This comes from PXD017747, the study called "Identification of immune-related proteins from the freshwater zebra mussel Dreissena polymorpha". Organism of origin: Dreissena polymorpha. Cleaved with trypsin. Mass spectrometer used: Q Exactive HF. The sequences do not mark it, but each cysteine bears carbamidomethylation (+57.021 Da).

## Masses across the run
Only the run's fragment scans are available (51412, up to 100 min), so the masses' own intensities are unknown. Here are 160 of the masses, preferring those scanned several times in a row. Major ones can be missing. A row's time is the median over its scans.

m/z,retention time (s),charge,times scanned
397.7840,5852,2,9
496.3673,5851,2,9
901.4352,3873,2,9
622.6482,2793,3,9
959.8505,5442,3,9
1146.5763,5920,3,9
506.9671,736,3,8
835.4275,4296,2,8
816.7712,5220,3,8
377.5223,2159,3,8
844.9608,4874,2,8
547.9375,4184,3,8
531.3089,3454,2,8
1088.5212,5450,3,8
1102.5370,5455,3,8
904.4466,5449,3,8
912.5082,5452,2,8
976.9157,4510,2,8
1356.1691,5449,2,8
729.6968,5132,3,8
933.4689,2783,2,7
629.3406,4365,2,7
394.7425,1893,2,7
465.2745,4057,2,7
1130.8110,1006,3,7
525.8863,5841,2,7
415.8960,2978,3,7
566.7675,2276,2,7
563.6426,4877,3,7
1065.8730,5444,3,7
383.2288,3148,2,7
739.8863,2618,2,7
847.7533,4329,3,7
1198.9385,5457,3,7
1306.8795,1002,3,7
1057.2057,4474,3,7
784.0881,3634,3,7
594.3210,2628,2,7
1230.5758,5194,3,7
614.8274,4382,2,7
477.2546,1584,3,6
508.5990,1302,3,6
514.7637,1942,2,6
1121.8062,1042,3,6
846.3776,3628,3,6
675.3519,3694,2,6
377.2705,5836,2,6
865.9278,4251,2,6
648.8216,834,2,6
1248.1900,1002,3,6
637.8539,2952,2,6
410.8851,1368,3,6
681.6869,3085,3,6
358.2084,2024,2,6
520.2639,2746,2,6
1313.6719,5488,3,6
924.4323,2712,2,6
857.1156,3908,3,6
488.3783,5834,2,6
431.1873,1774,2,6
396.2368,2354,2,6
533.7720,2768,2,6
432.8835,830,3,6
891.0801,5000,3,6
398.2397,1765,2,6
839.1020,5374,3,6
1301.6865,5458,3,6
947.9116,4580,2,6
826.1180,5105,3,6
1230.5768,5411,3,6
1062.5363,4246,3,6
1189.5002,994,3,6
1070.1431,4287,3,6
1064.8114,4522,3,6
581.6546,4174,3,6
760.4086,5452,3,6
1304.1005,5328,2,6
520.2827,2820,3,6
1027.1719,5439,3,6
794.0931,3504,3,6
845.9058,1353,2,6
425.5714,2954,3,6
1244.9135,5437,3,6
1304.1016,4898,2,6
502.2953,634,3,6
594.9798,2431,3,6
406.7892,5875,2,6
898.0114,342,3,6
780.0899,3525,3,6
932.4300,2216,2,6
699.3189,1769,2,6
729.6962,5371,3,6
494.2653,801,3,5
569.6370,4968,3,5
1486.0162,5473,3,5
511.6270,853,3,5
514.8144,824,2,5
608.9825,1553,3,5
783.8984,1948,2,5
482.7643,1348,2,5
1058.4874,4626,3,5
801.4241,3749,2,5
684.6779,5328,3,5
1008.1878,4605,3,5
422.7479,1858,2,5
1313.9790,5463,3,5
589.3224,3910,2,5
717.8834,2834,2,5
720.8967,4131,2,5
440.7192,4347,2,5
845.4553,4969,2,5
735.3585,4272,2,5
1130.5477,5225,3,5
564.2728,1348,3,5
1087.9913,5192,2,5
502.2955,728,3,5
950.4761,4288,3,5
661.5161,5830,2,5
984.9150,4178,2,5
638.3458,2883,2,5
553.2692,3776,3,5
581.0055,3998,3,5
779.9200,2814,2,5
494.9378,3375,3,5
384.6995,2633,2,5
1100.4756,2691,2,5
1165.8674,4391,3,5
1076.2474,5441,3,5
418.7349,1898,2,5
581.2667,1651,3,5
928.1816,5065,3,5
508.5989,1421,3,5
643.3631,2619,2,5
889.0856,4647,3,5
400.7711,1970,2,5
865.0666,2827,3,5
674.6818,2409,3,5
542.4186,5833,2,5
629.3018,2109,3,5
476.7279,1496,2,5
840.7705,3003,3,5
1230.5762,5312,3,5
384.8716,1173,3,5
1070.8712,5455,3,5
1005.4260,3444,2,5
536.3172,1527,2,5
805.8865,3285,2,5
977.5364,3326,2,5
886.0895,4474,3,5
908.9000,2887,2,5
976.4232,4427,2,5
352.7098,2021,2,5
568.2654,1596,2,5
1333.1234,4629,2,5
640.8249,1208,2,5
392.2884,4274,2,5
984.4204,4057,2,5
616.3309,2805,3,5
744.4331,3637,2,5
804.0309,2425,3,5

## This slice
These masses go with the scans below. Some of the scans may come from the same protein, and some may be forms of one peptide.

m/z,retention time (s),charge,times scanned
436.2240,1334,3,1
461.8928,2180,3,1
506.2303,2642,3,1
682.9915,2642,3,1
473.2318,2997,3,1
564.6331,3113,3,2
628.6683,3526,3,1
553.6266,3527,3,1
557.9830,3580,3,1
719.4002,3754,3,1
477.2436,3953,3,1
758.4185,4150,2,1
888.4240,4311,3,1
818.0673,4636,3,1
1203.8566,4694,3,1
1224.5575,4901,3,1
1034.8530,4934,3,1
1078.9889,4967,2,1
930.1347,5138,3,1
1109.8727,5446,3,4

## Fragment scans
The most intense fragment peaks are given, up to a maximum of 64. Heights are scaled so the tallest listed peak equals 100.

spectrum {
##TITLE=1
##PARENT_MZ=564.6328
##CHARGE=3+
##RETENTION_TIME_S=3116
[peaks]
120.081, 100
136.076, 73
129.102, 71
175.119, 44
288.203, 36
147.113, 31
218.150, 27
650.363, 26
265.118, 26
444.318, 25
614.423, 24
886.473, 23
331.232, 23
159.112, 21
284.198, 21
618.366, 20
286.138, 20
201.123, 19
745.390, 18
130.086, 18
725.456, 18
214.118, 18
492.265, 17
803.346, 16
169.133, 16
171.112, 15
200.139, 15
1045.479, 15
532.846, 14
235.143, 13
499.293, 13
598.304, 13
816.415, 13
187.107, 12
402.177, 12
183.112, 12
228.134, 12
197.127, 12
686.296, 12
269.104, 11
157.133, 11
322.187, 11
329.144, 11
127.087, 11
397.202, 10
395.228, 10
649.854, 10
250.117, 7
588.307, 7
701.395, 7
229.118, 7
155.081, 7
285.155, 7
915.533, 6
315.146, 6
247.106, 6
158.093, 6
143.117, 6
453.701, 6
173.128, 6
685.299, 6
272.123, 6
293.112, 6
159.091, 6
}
Sequence: KMHYNEFQAVLLAK (0.90)
Protein: Protein phosphatase inhibitor 2 (DPMN_008007, A0A9D4MY01)
Peaks accounted for:
147.113	y1
218.150	y2
331.232	y3
444.318	y4
614.423	y6
397.202	b3
803.346	b6
402.177	b6 2+
129.102	y1-H2O
130.086	y1-NH3
200.139	y2-H2O
201.123	y2-NH3
725.456	y7-NH3
272.123	b4-NH3 2+
329.144	b5-NH3 2+
284.198	AVL internal
120.081	Imm-F
136.076	Imm-Y

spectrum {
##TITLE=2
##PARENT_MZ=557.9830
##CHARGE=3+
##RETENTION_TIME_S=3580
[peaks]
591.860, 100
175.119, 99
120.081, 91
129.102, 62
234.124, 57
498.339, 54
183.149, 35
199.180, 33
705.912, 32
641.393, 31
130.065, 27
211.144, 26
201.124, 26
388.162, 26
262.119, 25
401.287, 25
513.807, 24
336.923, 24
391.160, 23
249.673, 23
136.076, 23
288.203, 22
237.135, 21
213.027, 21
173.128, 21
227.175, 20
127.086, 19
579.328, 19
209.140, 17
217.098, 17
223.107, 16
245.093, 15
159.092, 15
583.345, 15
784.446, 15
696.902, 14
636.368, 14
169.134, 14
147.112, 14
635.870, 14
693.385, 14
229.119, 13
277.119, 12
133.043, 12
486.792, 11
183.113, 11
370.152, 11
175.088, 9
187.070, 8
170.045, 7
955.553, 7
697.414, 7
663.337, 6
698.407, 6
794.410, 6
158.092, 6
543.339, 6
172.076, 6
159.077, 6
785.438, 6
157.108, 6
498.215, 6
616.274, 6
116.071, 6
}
Sequence: NFEVPIKEWVVRR (0.99)
Protein: Uncharacterized protein (DPMN_118691, A0A9D4JRB3)
Peaks accounted for:
175.119	y1
486.792	y7 2+
543.339	y8 2+
591.860	y9 2+
641.393	y10 2+
705.912	y11 2+
262.119	b2
391.160	b3
157.108	y1-H2O
158.092	y1-NH3
698.407	y5-NH3
955.553	y7-NH3
583.345	y9-NH3 2+
696.902	y11-H2O 2+
245.093	b2-NH3
234.124	a2
183.149	PI-CO internal
201.124	EV-CO internal
211.144	PI internal
229.119	EV internal
277.119	FE internal
120.081	Imm-F
159.092	Imm-W

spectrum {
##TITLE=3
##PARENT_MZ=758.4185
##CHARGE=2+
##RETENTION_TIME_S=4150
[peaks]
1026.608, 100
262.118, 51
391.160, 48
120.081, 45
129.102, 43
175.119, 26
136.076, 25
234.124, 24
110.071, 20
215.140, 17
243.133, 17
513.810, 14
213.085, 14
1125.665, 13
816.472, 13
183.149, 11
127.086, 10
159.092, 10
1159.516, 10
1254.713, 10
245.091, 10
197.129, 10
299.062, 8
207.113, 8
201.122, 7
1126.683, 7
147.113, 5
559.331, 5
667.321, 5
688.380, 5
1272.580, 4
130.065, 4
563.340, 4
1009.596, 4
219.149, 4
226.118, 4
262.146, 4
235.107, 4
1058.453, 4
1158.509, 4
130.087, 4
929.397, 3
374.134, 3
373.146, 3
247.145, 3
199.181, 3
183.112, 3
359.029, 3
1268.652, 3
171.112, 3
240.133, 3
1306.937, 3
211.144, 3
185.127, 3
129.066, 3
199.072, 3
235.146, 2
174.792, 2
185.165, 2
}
Compared with scan 2, the neutral mass is about 156.10 Da lighter. Shared peaks include scan 2's b2, b3 and y1. Shifted by that mass, divided by the ion's charge: scan 2's y9 2+ to 513.810 (y8 2+ here), y10 2+ to 563.340 (y9 2+ here).
Sequence: NFEVPIKEWVVR (0.99)
Protein: Uncharacterized protein (DPMN_118691, A0A9D4JRB3)
Peaks accounted for:
175.119	y1
559.331	y4
688.380	y5
816.472	y6
1026.608	y8
513.810	y8 2+
1125.665	y9
563.340	y9 2+
1254.713	y10
262.118	b2
391.160	b3
1009.596	y8-NH3
245.091	b2-NH3
373.146	b3-H2O
374.134	b3-NH3
234.124	a2
183.149	PI-CO internal
197.129	VP internal
211.144	PI internal
120.081	Imm-F
159.092	Imm-W

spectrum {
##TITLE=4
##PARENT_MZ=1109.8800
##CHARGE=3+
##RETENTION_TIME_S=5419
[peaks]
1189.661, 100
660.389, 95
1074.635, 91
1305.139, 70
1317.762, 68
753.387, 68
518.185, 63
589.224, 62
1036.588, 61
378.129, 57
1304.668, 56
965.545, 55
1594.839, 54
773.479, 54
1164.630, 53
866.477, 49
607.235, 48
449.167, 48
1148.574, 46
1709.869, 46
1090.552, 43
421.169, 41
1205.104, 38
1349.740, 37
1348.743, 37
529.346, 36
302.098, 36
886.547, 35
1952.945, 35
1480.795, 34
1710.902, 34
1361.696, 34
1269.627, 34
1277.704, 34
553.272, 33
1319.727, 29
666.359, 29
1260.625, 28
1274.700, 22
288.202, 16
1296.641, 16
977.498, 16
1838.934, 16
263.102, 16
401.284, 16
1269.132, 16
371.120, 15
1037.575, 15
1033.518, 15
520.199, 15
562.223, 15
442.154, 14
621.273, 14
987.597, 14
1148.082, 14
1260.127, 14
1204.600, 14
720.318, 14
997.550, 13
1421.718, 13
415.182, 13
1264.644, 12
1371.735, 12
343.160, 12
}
Sequence: SAFDDAIAELDNLNEDNYKDSTLIMQLLR (0.90)
Protein: 14-3-3 protein epsilon (DPMN_015443, A0A9D4S663)
Peaks accounted for:
288.202	y2
401.284	y3
529.346	y4
660.389	y5
773.479	y6
886.547	y7
987.597	y8
1074.635	y9
1189.661	y10
1317.762	y11
1480.795	y12
1594.839	y13
1709.869	y14
1838.934	y15
1952.945	y16
1033.518	y17 2+
1090.552	y18 2+
1148.082	y19 2+
1204.600	y20 2+
1269.132	y21 2+
1304.668	y22 2+
421.169	b4
607.235	b6
720.318	b7
1260.127	y21-H2O 2+
1260.625	y21-NH3 2+
518.185	b5-H2O
589.224	b6-H2O
263.102	FD internal
302.098	DDA internal
343.160	LDN internal
378.129	FDD internal
415.182	DDAI internal
449.167	AFDD internal
1205.104	y20 2+ iso1
1269.627	y21 2+ iso1

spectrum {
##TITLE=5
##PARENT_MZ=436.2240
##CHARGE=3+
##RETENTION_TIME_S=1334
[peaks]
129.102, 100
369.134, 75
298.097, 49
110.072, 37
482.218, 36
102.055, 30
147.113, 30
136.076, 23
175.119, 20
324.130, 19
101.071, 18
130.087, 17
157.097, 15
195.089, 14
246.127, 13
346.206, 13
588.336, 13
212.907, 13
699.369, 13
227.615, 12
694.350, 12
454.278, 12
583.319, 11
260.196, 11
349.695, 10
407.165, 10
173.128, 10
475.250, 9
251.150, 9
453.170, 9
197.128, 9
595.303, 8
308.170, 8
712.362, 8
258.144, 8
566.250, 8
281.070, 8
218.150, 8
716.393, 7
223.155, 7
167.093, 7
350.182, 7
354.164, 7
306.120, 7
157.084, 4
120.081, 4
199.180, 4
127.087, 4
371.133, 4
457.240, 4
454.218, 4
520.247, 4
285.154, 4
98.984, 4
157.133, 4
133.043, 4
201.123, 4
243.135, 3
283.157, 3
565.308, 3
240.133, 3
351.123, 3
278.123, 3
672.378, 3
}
Sequence: CHAIIEEGHIK (0.99)
Protein: LIM zinc-binding domain-containing protein (DPMN_151155, A0A9D4J712)
Peaks accounted for:
147.113	y1
260.196	y2
454.278	y4
583.319	y5
712.362	y6
298.097	b2
369.134	b3
482.218	b4
595.303	b5
129.102	y1-H2O
130.087	y1-NH3
565.308	y5-H2O
283.157	y5-H2O 2+
694.350	y6-H2O
351.123	b3-H2O
133.043	a1
306.120	EGH-H2O internal
308.170	GHI internal
324.130	EGH internal
453.170	EEGH internal
102.055	Imm-E
110.072	Imm-H

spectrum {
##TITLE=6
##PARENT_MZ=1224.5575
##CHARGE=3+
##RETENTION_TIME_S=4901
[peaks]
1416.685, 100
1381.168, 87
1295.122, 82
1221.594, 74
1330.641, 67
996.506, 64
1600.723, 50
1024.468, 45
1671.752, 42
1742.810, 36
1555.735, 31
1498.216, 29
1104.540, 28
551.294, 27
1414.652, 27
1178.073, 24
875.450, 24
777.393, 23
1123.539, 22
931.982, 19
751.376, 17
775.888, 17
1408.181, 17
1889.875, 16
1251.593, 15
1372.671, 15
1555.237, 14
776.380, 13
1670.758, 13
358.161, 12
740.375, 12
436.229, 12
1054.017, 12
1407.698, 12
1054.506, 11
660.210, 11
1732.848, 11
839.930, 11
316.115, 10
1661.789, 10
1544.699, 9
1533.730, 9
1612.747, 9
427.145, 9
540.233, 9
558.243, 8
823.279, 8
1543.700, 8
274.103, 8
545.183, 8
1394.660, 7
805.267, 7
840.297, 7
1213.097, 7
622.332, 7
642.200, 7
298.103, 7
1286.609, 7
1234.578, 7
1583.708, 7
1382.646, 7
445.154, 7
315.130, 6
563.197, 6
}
Sequence: SSSADDNYATAFSFTDEIAQATCTAIRPEGGYVR (0.99)
Protein: Uncharacterized protein (DPMN_025889, A0A9D4LS72)
Peaks accounted for:
551.294	y5
777.393	y7
740.375	y13 2+
775.888	y14 2+
839.930	y15 2+
875.450	y16 2+
931.982	y17 2+
996.506	y18 2+
1054.017	y19 2+
1104.540	y20 2+
1178.073	y21 2+
1221.594	y22 2+
1295.122	y23 2+
1330.641	y24 2+
1381.168	y25 2+
1416.685	y26 2+
1498.216	y27 2+
1555.237	y28 2+
1612.747	y29 2+
563.197	b6
840.297	b8
1533.730	y14-NH3
1661.789	y15-NH3
1732.848	y16-NH3
1286.609	y23-NH3 2+
1372.671	y25-NH3 2+
1407.698	y26-H2O 2+
1408.181	y26-NH3 2+
315.130	b4-H2O
545.183	b6-H2O
660.210	b7-NH3
823.279	b8-NH3
274.103	SAD internal
358.161	DEI internal
1555.735	y28 2+ iso1
Further peaks fit a co-eluting peptide: EADELFAAGEYQVGTDESVFNR/2 at m/z 1224.05, with b3 316.115, y3 436.229, b4 445.154, b5 558.243, y5 622.332, y6 751.376, y9 1024.468, y10 1123.539, y11 1251.593, y12 1414.652, y13 1543.700, y14 1600.723, y15 1671.752, y16 1742.810, y17 1889.875

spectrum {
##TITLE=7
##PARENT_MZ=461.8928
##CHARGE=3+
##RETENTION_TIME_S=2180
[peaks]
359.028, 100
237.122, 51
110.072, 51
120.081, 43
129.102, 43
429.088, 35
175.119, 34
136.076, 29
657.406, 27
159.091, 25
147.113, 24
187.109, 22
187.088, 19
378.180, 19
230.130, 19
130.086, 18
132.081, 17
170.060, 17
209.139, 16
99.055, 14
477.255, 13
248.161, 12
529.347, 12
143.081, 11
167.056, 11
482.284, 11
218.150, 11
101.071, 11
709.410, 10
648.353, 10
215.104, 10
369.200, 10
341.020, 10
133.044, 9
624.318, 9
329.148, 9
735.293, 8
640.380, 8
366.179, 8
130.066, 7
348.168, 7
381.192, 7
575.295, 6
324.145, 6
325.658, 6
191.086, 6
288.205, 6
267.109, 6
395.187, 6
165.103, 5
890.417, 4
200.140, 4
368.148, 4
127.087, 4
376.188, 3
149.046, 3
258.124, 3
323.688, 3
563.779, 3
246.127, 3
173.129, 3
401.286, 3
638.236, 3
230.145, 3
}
Sequence: AWHVEHFVCAK (0.98)
Protein: LIM zinc-binding domain-containing protein (DPMN_151155, A0A9D4J712)
Peaks accounted for:
147.113	y1
218.150	y2
378.180	y3
477.255	y4
624.318	y5
381.192	y6 2+
890.417	y7
563.779	y9 2+
376.188	y9 3+
258.124	b2
395.187	b3
129.102	y1-H2O
130.086	y1-NH3
200.140	y2-H2O
230.130	a2
348.168	HVE-H2O internal
366.179	HVE internal
110.072	Imm-H
120.081	Imm-F
133.044	Imm-C(cam)
159.091	Imm-W

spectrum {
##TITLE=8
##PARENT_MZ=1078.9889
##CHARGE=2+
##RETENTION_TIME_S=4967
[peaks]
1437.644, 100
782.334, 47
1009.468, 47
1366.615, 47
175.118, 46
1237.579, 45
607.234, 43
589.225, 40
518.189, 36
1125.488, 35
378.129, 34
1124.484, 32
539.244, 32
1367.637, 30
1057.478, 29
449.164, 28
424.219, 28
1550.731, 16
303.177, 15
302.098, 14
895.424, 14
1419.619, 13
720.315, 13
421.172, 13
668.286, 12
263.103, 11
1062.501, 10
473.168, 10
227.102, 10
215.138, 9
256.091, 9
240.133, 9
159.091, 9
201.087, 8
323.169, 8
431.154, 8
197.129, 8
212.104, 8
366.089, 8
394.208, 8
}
Compared with scan 4, this peptide measures about 1170.65 Da lighter. The peaks in common include scan 4's b4, b6 and b7. Shifted by that mass: that scan's y15 to 668.286 (y5 here).
Sequence: SAFDDAIAELDNLNEDNYK (0.99)
Protein: 14-3-3 protein epsilon (DPMN_015443, A0A9D4S663)
Peaks accounted for:
424.219	y3
539.244	y4
668.286	y5
782.334	y6
895.424	y7
1009.468	y8
1124.484	y9
1237.579	y10
1366.615	y11
1437.644	y12
1550.731	y13
421.172	b4
607.234	b6
720.315	b7
1419.619	y12-H2O
518.189	b5-H2O
589.225	b6-H2O
201.087	AE internal
263.103	FD internal
302.098	DDA internal
378.129	FDD internal
449.164	AFDD internal
1125.488	y9 iso1

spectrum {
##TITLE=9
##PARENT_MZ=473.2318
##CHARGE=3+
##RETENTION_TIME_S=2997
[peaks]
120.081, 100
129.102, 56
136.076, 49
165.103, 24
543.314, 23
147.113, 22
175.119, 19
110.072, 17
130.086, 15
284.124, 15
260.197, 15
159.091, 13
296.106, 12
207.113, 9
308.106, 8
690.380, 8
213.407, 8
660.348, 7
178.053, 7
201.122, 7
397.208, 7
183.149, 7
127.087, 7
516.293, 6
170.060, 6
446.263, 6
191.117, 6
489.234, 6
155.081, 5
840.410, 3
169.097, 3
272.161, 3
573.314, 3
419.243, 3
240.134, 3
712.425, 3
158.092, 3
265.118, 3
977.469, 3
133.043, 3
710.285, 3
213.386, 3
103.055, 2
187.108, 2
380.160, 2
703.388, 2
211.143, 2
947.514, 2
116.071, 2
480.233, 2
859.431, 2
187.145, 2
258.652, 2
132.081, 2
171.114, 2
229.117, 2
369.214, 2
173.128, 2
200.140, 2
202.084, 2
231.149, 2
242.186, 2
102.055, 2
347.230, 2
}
Sequence: FCYEKFPGELK (0.99)
Protein: LIM zinc-binding domain-containing protein (DPMN_151155, A0A9D4J712)
Peaks accounted for:
147.113	y1
260.197	y2
446.263	y4
543.314	y5
272.161	y5 2+
690.380	y6
947.514	y8
308.106	b2
129.102	y1-H2O
130.086	y1-NH3
242.186	y2-H2O
127.087	PG-CO internal
155.081	PG internal
284.124	PGE internal
397.208	PGEL internal
102.055	Imm-E
120.081	Imm-F
133.043	Imm-C(cam)
136.076	Imm-Y

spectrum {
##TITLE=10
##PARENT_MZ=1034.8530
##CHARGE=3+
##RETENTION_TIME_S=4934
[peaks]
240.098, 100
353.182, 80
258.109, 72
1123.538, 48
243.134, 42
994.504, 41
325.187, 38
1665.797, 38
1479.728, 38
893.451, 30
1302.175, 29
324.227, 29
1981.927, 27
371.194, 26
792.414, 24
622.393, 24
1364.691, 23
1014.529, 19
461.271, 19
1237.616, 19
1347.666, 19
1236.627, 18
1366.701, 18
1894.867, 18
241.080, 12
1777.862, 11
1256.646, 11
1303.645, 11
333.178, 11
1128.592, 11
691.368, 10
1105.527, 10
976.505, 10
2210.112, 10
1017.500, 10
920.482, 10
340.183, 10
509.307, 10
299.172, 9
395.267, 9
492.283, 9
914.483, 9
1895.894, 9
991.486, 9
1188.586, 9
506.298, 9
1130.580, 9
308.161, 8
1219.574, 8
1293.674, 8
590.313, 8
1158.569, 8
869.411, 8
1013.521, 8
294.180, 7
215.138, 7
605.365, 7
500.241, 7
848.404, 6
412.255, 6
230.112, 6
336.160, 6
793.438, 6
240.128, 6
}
Sequence: EQLEPILANLSTQWDQLETTTTEKADK (0.99)
Protein: Uncharacterized protein (DPMN_099610, A0A9D4LFY0)
Peaks accounted for:
333.178	y3
461.271	y4
590.313	y5
691.368	y6
792.414	y7
893.451	y8
994.504	y9
1123.538	y10
1236.627	y11
1364.691	y12
1479.728	y13
1665.797	y14
1894.867	y16
1981.927	y17
991.486	y17 2+
1302.175	y23 2+
1366.701	y24 2+
258.109	b2
371.194	b3
500.241	b4
2210.112	b19
976.505	y9-H2O
1105.527	y10-H2O
1347.666	y12-NH3
1188.586	y21-NH3 2+
1293.674	y23-NH3 2+
240.098	b2-H2O
241.080	b2-NH3
353.182	b3-H2O
230.112	a2
215.138	LE-CO internal
243.134	LE internal
299.172	LAN internal
324.227	PIL internal
395.267	PILA internal
412.255	ILAN internal
509.307	PILAN internal
622.393	PILANL internal

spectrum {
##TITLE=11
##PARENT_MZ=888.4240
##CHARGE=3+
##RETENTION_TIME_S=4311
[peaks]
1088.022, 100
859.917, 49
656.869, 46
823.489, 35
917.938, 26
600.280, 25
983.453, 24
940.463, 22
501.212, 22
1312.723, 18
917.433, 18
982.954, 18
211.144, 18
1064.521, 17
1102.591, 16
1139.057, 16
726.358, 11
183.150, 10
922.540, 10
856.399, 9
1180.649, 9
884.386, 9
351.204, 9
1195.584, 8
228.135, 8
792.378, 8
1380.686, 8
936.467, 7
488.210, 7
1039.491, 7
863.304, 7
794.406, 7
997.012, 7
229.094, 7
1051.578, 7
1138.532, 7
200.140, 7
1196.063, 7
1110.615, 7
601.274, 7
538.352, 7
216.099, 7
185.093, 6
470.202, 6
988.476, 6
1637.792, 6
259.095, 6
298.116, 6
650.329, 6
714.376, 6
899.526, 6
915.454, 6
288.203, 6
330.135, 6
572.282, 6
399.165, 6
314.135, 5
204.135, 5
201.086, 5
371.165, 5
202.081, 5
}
Sequence: ASNNTPLMDMCDGQVEQVLRVER with an M+1 precursor (0.99)
Protein: Uncharacterized protein (DPMN_118691, A0A9D4JRB3)
Peaks accounted for:
899.526	y7
1312.723	y11
656.869	y11 2+
714.376	y12 2+
794.406	y13 2+
859.917	y14 2+
917.433	y15 2+
982.954	y16 2+
1039.491	y17 2+
1088.022	y18 2+
1138.532	y19 2+
1195.584	y20 2+
488.210	b5
1110.615	y9-NH3
470.202	b5-H2O
917.938	y15 2+ iso1
983.453	y16 2+ iso1

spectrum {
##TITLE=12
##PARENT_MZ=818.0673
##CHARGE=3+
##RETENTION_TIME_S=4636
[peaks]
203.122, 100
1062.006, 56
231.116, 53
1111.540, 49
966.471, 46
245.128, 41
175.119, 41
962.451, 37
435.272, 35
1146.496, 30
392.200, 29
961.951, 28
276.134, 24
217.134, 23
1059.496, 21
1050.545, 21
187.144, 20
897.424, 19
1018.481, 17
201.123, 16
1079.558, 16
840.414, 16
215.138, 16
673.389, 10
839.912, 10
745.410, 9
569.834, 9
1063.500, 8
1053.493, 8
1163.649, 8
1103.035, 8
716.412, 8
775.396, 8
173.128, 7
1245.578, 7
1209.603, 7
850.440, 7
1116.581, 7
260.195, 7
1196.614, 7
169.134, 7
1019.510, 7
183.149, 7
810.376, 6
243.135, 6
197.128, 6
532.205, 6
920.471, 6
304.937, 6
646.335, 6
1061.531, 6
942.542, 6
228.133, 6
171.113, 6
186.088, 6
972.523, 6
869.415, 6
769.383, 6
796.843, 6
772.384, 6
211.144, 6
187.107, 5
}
Sequence: MVVSLEDEANRELPTSMDLFR (0.99)
Protein: Uncharacterized protein (DPMN_118691, A0A9D4JRB3)
Peaks accounted for:
175.119	y1
435.272	y3
869.415	y7
966.471	y8
1079.558	y9
775.396	y13 2+
839.912	y14 2+
897.424	y15 2+
961.951	y16 2+
1018.481	y17 2+
1062.006	y18 2+
1111.540	y19 2+
231.116	b2
1061.531	y9-H2O
1053.493	y18-NH3 2+
1103.035	y19-NH3 2+
203.122	a2
173.128	SL-CO internal
183.149	LP-CO internal
186.088	AN internal
187.107	VS internal
201.123	SL internal
211.144	LP internal
215.138	LE-CO internal
243.135	LE internal
532.205	PTSMD internal
840.414	y14 2+ iso1
962.451	y16 2+ iso1

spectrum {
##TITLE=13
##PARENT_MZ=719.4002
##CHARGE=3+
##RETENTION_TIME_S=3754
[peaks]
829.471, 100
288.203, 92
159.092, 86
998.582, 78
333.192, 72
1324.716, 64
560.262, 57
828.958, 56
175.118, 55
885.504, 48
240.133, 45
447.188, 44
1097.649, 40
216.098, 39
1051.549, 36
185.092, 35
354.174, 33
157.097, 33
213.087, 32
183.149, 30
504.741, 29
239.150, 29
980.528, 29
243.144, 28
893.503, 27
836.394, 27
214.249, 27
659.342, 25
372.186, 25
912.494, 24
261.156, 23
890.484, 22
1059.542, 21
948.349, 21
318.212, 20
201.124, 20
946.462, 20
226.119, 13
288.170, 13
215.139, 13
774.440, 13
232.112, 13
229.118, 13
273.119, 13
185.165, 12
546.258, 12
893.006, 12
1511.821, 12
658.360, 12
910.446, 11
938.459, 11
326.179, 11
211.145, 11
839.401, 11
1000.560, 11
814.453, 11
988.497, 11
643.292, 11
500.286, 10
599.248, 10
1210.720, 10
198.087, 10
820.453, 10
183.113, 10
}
Sequence: VGSQKPSFDLVIARPVEWK (0.99)
Protein: Uncharacterized protein (DPMN_118691, A0A9D4JRB3)
Peaks accounted for:
333.192	y2
658.360	y5
814.453	y6
885.504	y7
998.582	y8
1097.649	y9
1210.720	y10
828.958	y14 2+
893.006	y15 2+
1000.560	y17 2+
157.097	b2
372.186	b4
500.286	b5
946.462	b9
1059.542	b10
912.494	b17 2+
820.453	y14-NH3 2+
226.119	b3-H2O
354.174	b4-H2O
1324.716	b13-H2O
273.119	GSQ internal
447.188	PSFD internal
659.342	PSFDLV internal
159.092	Imm-W

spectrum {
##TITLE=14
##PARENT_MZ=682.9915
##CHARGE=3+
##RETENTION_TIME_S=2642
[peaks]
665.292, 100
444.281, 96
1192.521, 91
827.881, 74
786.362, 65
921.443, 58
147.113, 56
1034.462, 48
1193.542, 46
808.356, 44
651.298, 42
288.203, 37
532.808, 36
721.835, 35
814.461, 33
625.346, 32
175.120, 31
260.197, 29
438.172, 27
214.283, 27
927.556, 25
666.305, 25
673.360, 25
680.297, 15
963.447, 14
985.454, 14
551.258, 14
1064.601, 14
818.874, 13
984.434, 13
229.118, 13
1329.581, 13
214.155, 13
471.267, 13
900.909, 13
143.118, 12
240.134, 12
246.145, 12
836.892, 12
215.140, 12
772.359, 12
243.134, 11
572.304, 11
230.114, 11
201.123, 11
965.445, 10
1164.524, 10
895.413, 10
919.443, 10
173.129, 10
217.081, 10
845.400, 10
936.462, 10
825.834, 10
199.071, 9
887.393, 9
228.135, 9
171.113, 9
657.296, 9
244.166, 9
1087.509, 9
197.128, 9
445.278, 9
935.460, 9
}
Sequence: RSNITTMDDTGHLETQIN with an M+1 precursor (0.99)
Protein: Protein phosphatase inhibitor 2 (DPMN_008007, A0A9D4MY01)
Peaks accounted for:
246.145	y2
471.267	b4
572.304	b5
673.360	b6
919.443	b8
1034.462	b9
1192.521	b11
1329.581	b12
665.292	b12 2+
721.835	b13 2+
786.362	b14 2+
836.892	b15 2+
900.909	b16 2+
228.135	y2-H2O
229.118	y2-NH3
827.881	b15-H2O 2+
1164.524	a11

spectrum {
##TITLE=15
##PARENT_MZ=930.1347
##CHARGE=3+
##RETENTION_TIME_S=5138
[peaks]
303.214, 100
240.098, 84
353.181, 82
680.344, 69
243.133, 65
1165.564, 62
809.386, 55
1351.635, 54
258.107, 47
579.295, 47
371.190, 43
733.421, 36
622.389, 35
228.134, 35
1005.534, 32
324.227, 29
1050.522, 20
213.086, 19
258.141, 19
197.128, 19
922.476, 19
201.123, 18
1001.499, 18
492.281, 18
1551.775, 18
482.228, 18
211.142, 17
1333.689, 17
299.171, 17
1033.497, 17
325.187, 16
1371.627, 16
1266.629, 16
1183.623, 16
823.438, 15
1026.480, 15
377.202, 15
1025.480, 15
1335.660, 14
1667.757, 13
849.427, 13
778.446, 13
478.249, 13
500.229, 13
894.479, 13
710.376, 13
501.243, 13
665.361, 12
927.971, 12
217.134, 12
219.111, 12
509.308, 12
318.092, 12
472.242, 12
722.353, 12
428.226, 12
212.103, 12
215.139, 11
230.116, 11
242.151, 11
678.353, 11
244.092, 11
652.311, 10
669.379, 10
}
Relative to scan 10, the neutral mass is about 314.15 Da lighter. The peaks in common include scan 10's b2, b3 and b4. Moved by the same mass: scan 10's y7 to 478.249 (y4 here), y8 to 579.295 (y5 here), y9 to 680.344 (y6 here), y10 to 809.386 (y7 here), y11 to 922.476 (y8 here).
Sequence: EQLEPILANLSTQWDQLETTTTEK (0.99)
Protein: Uncharacterized protein (DPMN_099610, A0A9D4LFY0)
Peaks accounted for:
377.202	y3
478.249	y4
579.295	y5
680.344	y6
809.386	y7
922.476	y8
1050.522	y9
1165.564	y10
1351.635	y11
1667.757	y14
258.107	b2
371.190	b3
500.229	b4
710.376	b6
894.479	b8
258.141	y2-H2O
1033.497	y9-NH3
240.098	b2-H2O
353.181	b3-H2O
482.228	b4-H2O
230.116	a2
201.123	LS internal
211.142	PI internal
215.139	LE-CO internal
228.134	NL internal
242.151	QL internal
243.133	LE internal
244.092	DQ internal
299.171	LAN internal
324.227	PIL internal
509.308	PILAN internal
622.389	PILANL internal

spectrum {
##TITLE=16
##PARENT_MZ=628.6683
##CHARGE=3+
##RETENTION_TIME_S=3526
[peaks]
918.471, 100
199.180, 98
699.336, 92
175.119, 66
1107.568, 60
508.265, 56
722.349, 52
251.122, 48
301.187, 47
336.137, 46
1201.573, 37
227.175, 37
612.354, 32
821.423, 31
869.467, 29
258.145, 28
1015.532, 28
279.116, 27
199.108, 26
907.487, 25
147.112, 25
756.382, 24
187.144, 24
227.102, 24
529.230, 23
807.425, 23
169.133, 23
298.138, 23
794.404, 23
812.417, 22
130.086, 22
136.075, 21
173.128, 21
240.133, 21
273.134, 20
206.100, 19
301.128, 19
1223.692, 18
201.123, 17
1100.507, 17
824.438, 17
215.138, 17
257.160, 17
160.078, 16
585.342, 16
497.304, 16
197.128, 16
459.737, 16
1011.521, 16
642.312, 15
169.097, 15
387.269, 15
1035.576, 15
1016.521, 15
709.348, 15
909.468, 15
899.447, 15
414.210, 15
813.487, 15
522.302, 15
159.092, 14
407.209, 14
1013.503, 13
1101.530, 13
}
Sequence: GVGGKEVELPPVSSEIMR (0.90)
Protein: Uncharacterized protein (DPMN_118691, A0A9D4JRB3)
Peaks accounted for:
175.119	y1
722.349	y6
821.423	y7
918.471	y8
459.737	y8 2+
1015.532	y9
508.265	y9 2+
807.425	y14 2+
756.382	b8
869.467	b9

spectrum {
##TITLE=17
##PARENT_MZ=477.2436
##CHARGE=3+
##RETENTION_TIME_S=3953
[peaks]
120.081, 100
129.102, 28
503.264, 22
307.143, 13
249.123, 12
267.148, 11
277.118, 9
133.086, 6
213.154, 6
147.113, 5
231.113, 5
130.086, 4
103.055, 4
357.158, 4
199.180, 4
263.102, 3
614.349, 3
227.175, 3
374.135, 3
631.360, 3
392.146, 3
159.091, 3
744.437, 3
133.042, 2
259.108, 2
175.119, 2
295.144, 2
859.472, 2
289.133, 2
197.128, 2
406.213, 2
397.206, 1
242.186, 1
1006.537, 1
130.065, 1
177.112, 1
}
Sequence: FFEFDLKPVCK (0.99)
Protein: LIM zinc-binding domain-containing protein (DPMN_151155, A0A9D4J712)
Peaks accounted for:
147.113	y1
307.143	y2
406.213	y3
503.264	y4
631.360	y5
744.437	y6
859.472	y7
1006.537	y8
295.144	b2
129.102	y1-H2O
130.086	y1-NH3
289.133	y2-H2O
267.148	a2
197.128	PV internal
242.186	LK internal
249.123	FE-CO internal
259.108	FE-H2O internal
263.102	FD internal
277.118	FE internal
357.158	PVC internal
374.135	EFD-H2O internal
392.146	EFD internal
120.081	Imm-F
133.042	Imm-C(cam)

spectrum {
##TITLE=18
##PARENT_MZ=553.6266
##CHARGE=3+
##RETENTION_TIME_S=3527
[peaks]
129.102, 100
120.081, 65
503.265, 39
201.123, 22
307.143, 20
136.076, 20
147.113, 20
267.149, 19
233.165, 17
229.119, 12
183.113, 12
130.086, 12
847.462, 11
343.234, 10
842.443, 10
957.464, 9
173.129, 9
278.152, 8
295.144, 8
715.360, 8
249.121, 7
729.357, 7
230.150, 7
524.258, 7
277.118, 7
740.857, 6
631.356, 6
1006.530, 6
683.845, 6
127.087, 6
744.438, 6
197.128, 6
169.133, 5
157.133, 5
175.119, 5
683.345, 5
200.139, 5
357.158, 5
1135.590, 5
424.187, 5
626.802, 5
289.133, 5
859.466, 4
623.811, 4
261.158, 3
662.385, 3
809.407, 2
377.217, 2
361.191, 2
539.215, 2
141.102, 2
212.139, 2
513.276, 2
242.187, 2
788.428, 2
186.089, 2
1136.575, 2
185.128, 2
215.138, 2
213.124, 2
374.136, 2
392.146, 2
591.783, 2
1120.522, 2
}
Relative to scan 17, the neutral mass is about 229.15 Da heavier. Recurring here: that scan's y1, y2, y4, y5, y6, y7 and y8.
Sequence: TKFFEFDLKPVCK (0.99)
Protein: LIM zinc-binding domain-containing protein (DPMN_151155, A0A9D4J712)
Peaks accounted for:
147.113	y1
307.143	y2
503.265	y4
631.356	y5
744.438	y6
859.466	y7
1006.530	y8
1135.590	y9
715.360	y11 2+
230.150	b2
377.217	b3
129.102	y1-H2O
130.086	y1-NH3
289.133	y2-H2O
842.443	y7-NH3
212.139	b2-H2O
213.124	b2-NH3
357.158	PVC internal
374.136	EFD-H2O internal
392.146	EFD internal
424.187	FFE internal
539.215	FEFD internal
120.081	Imm-F

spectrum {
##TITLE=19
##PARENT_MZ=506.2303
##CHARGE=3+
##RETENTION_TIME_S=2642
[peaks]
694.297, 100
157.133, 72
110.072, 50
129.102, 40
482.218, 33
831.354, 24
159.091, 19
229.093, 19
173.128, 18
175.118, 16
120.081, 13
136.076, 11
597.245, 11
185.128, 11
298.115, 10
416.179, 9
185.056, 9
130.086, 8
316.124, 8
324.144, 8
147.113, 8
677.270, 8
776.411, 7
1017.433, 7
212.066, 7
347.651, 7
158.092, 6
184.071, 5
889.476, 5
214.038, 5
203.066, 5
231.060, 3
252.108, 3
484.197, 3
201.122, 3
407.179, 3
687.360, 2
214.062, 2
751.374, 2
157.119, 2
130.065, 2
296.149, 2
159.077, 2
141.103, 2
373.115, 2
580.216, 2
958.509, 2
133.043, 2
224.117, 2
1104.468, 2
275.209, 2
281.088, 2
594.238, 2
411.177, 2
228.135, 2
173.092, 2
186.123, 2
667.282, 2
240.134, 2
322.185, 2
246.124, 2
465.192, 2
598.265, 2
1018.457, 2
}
Sequence: ALNNSWHPDCFR (0.99)
Protein: LIM zinc-binding domain-containing protein (DPMN_151155, A0A9D4J712)
Peaks accounted for:
175.118	y1
322.185	y2
482.218	y3
597.245	y4
694.297	y5
347.651	y5 2+
831.354	y6
416.179	y6 2+
1017.433	y7
1104.468	y8
185.128	b2
158.092	y1-NH3
465.192	y3-NH3
580.216	y4-NH3
677.270	y5-NH3
407.179	y6-H2O 2+
157.133	a2
228.135	LN internal
229.093	NN internal
296.149	WH-CO internal
298.115	NNS-H2O internal
316.124	NNS internal
324.144	WH internal
373.115	PDC internal
411.177	SWH internal
110.072	Imm-H
120.081	Imm-F
133.043	Imm-C(cam)
159.091	Imm-W

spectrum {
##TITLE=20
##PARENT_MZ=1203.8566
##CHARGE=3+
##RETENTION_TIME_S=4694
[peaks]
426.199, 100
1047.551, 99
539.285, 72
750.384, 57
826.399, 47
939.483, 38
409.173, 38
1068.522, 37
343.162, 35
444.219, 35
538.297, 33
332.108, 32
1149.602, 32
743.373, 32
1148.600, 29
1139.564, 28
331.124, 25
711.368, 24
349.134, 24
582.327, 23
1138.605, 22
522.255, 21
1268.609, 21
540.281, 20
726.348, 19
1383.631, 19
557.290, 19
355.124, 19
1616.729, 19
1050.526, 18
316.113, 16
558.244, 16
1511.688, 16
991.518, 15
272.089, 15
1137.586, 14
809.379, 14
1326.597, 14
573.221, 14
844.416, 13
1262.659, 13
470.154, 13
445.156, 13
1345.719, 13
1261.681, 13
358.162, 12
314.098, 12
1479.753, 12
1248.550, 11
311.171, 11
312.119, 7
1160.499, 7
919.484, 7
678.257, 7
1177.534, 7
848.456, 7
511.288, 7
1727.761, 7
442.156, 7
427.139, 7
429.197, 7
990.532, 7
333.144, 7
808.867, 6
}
Sequence: DNLTLWTSDMAQDGDAEQPKEQVEDIEAEDQS with an M+2 precursor (0.85)
Protein: 14-3-3 protein epsilon (DPMN_015443, A0A9D4S663)
Peaks accounted for:
349.134	y3
678.257	y6
1616.729	y14
808.867	y14 2+
343.162	b3
557.290	b5
743.373	b6
844.416	b7
1177.534	b10
1248.550	b11
331.124	y3-H2O
332.108	y3-NH3
1727.761	y15-NH3
426.199	b4-H2O
539.285	b5-H2O
726.348	b6-NH3
826.399	b7-H2O
1160.499	b10-NH3
316.113	DAE internal
358.162	EDI internal
429.197	DIEA internal
445.156	EAED internal
582.327	PKEQV internal
711.368	PKEQVE internal

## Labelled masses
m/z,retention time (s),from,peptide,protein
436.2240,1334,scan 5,CHAIIEEGHIK,LIM zinc-binding domain-containing protein (A0A9D4J712)
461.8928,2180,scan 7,AWHVEHFVCAK,LIM zinc-binding domain-containing protein (A0A9D4J712)
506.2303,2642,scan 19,ALNNSWHPDCFR,LIM zinc-binding domain-containing protein (A0A9D4J712)
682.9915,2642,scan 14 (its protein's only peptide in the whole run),RSNITTMDDTGHLETQIN with an M+1 precursor,Protein phosphatase inhibitor 2 (A0A9D4MY01) (rests on one peptide)
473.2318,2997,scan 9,FCYEKFPGELK,LIM zinc-binding domain-containing protein (A0A9D4J712)
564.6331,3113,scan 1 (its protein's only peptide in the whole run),KMHYNEFQAVLLAK,Protein phosphatase inhibitor 2 (A0A9D4MY01) (rests on one peptide)
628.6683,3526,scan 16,GVGGKEVELPPVSSEIMR,Uncharacterized protein (A0A9D4JRB3)
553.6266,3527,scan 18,TKFFEFDLKPVCK,LIM zinc-binding domain-containing protein (A0A9D4J712)
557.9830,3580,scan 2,NFEVPIKEWVVRR,Uncharacterized protein (A0A9D4JRB3)
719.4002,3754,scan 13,VGSQKPSFDLVIARPVEWK,Uncharacterized protein (A0A9D4JRB3)
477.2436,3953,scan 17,FFEFDLKPVCK,LIM zinc-binding domain-containing protein (A0A9D4J712)
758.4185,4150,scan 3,NFEVPIKEWVVR,Uncharacterized protein (A0A9D4JRB3)
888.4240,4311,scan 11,ASNNTPLMDMCDGQVEQVLRVER with an M+1 precursor,Uncharacterized protein (A0A9D4JRB3)
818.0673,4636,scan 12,MVVSLEDEANRELPTSMDLFR,Uncharacterized protein (A0A9D4JRB3)
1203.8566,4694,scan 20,DNLTLWTSDMAQDGDAEQPKEQVEDIEAEDQS with an M+2 precursor,14-3-3 protein epsilon (A0A9D4S663)
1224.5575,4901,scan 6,SSSADDNYATAFSFTDEIAQATCTAIRPEGGYVR,Uncharacterized protein (A0A9D4LS72)
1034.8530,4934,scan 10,EQLEPILANLSTQWDQLETTTTEKADK,Uncharacterized protein (A0A9D4LFY0)
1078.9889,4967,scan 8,SAFDDAIAELDNLNEDNYK,14-3-3 protein epsilon (A0A9D4S663)
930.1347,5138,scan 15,EQLEPILANLSTQWDQLETTTTEK,Uncharacterized protein (A0A9D4LFY0)
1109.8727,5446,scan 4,SAFDDAIAELDNLNEDNYKDSTLIMQLLR,14-3-3 protein epsilon (A0A9D4S663)

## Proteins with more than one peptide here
- Scans 1 and 14: 2 peptides of Protein phosphatase inhibitor 2 (DPMN_008007, A0A9D4MY01). These scans cover residues 140-153 and 220-237 of its 237 residues.
- Scans 2, 3, 11, 12, 13 and 16: 6 peptides of Uncharacterized protein (DPMN_118691, A0A9D4JRB3). These scans cover residues 37-54, 80-100, 146-177 and 321-343 of its 626 residues.
- Scans 4, 8 and 20: 3 peptides of 14-3-3 protein epsilon (DPMN_015443, A0A9D4S663). These scans cover residues 197-257 of its 257 residues.
- Scans 5, 7, 9, 17, 18 and 19: 6 peptides of LIM zinc-binding domain-containing protein (DPMN_151155, A0A9D4J712). These scans cover residues 1905-1916, 1958-1968, 2031-2041 and 2109-2132 of its 2145 residues.
- Scans 10 and 15: 2 peptides of Uncharacterized protein (DPMN_099610, A0A9D4LFY0). These scans cover residues 9-35 of its 112 residues.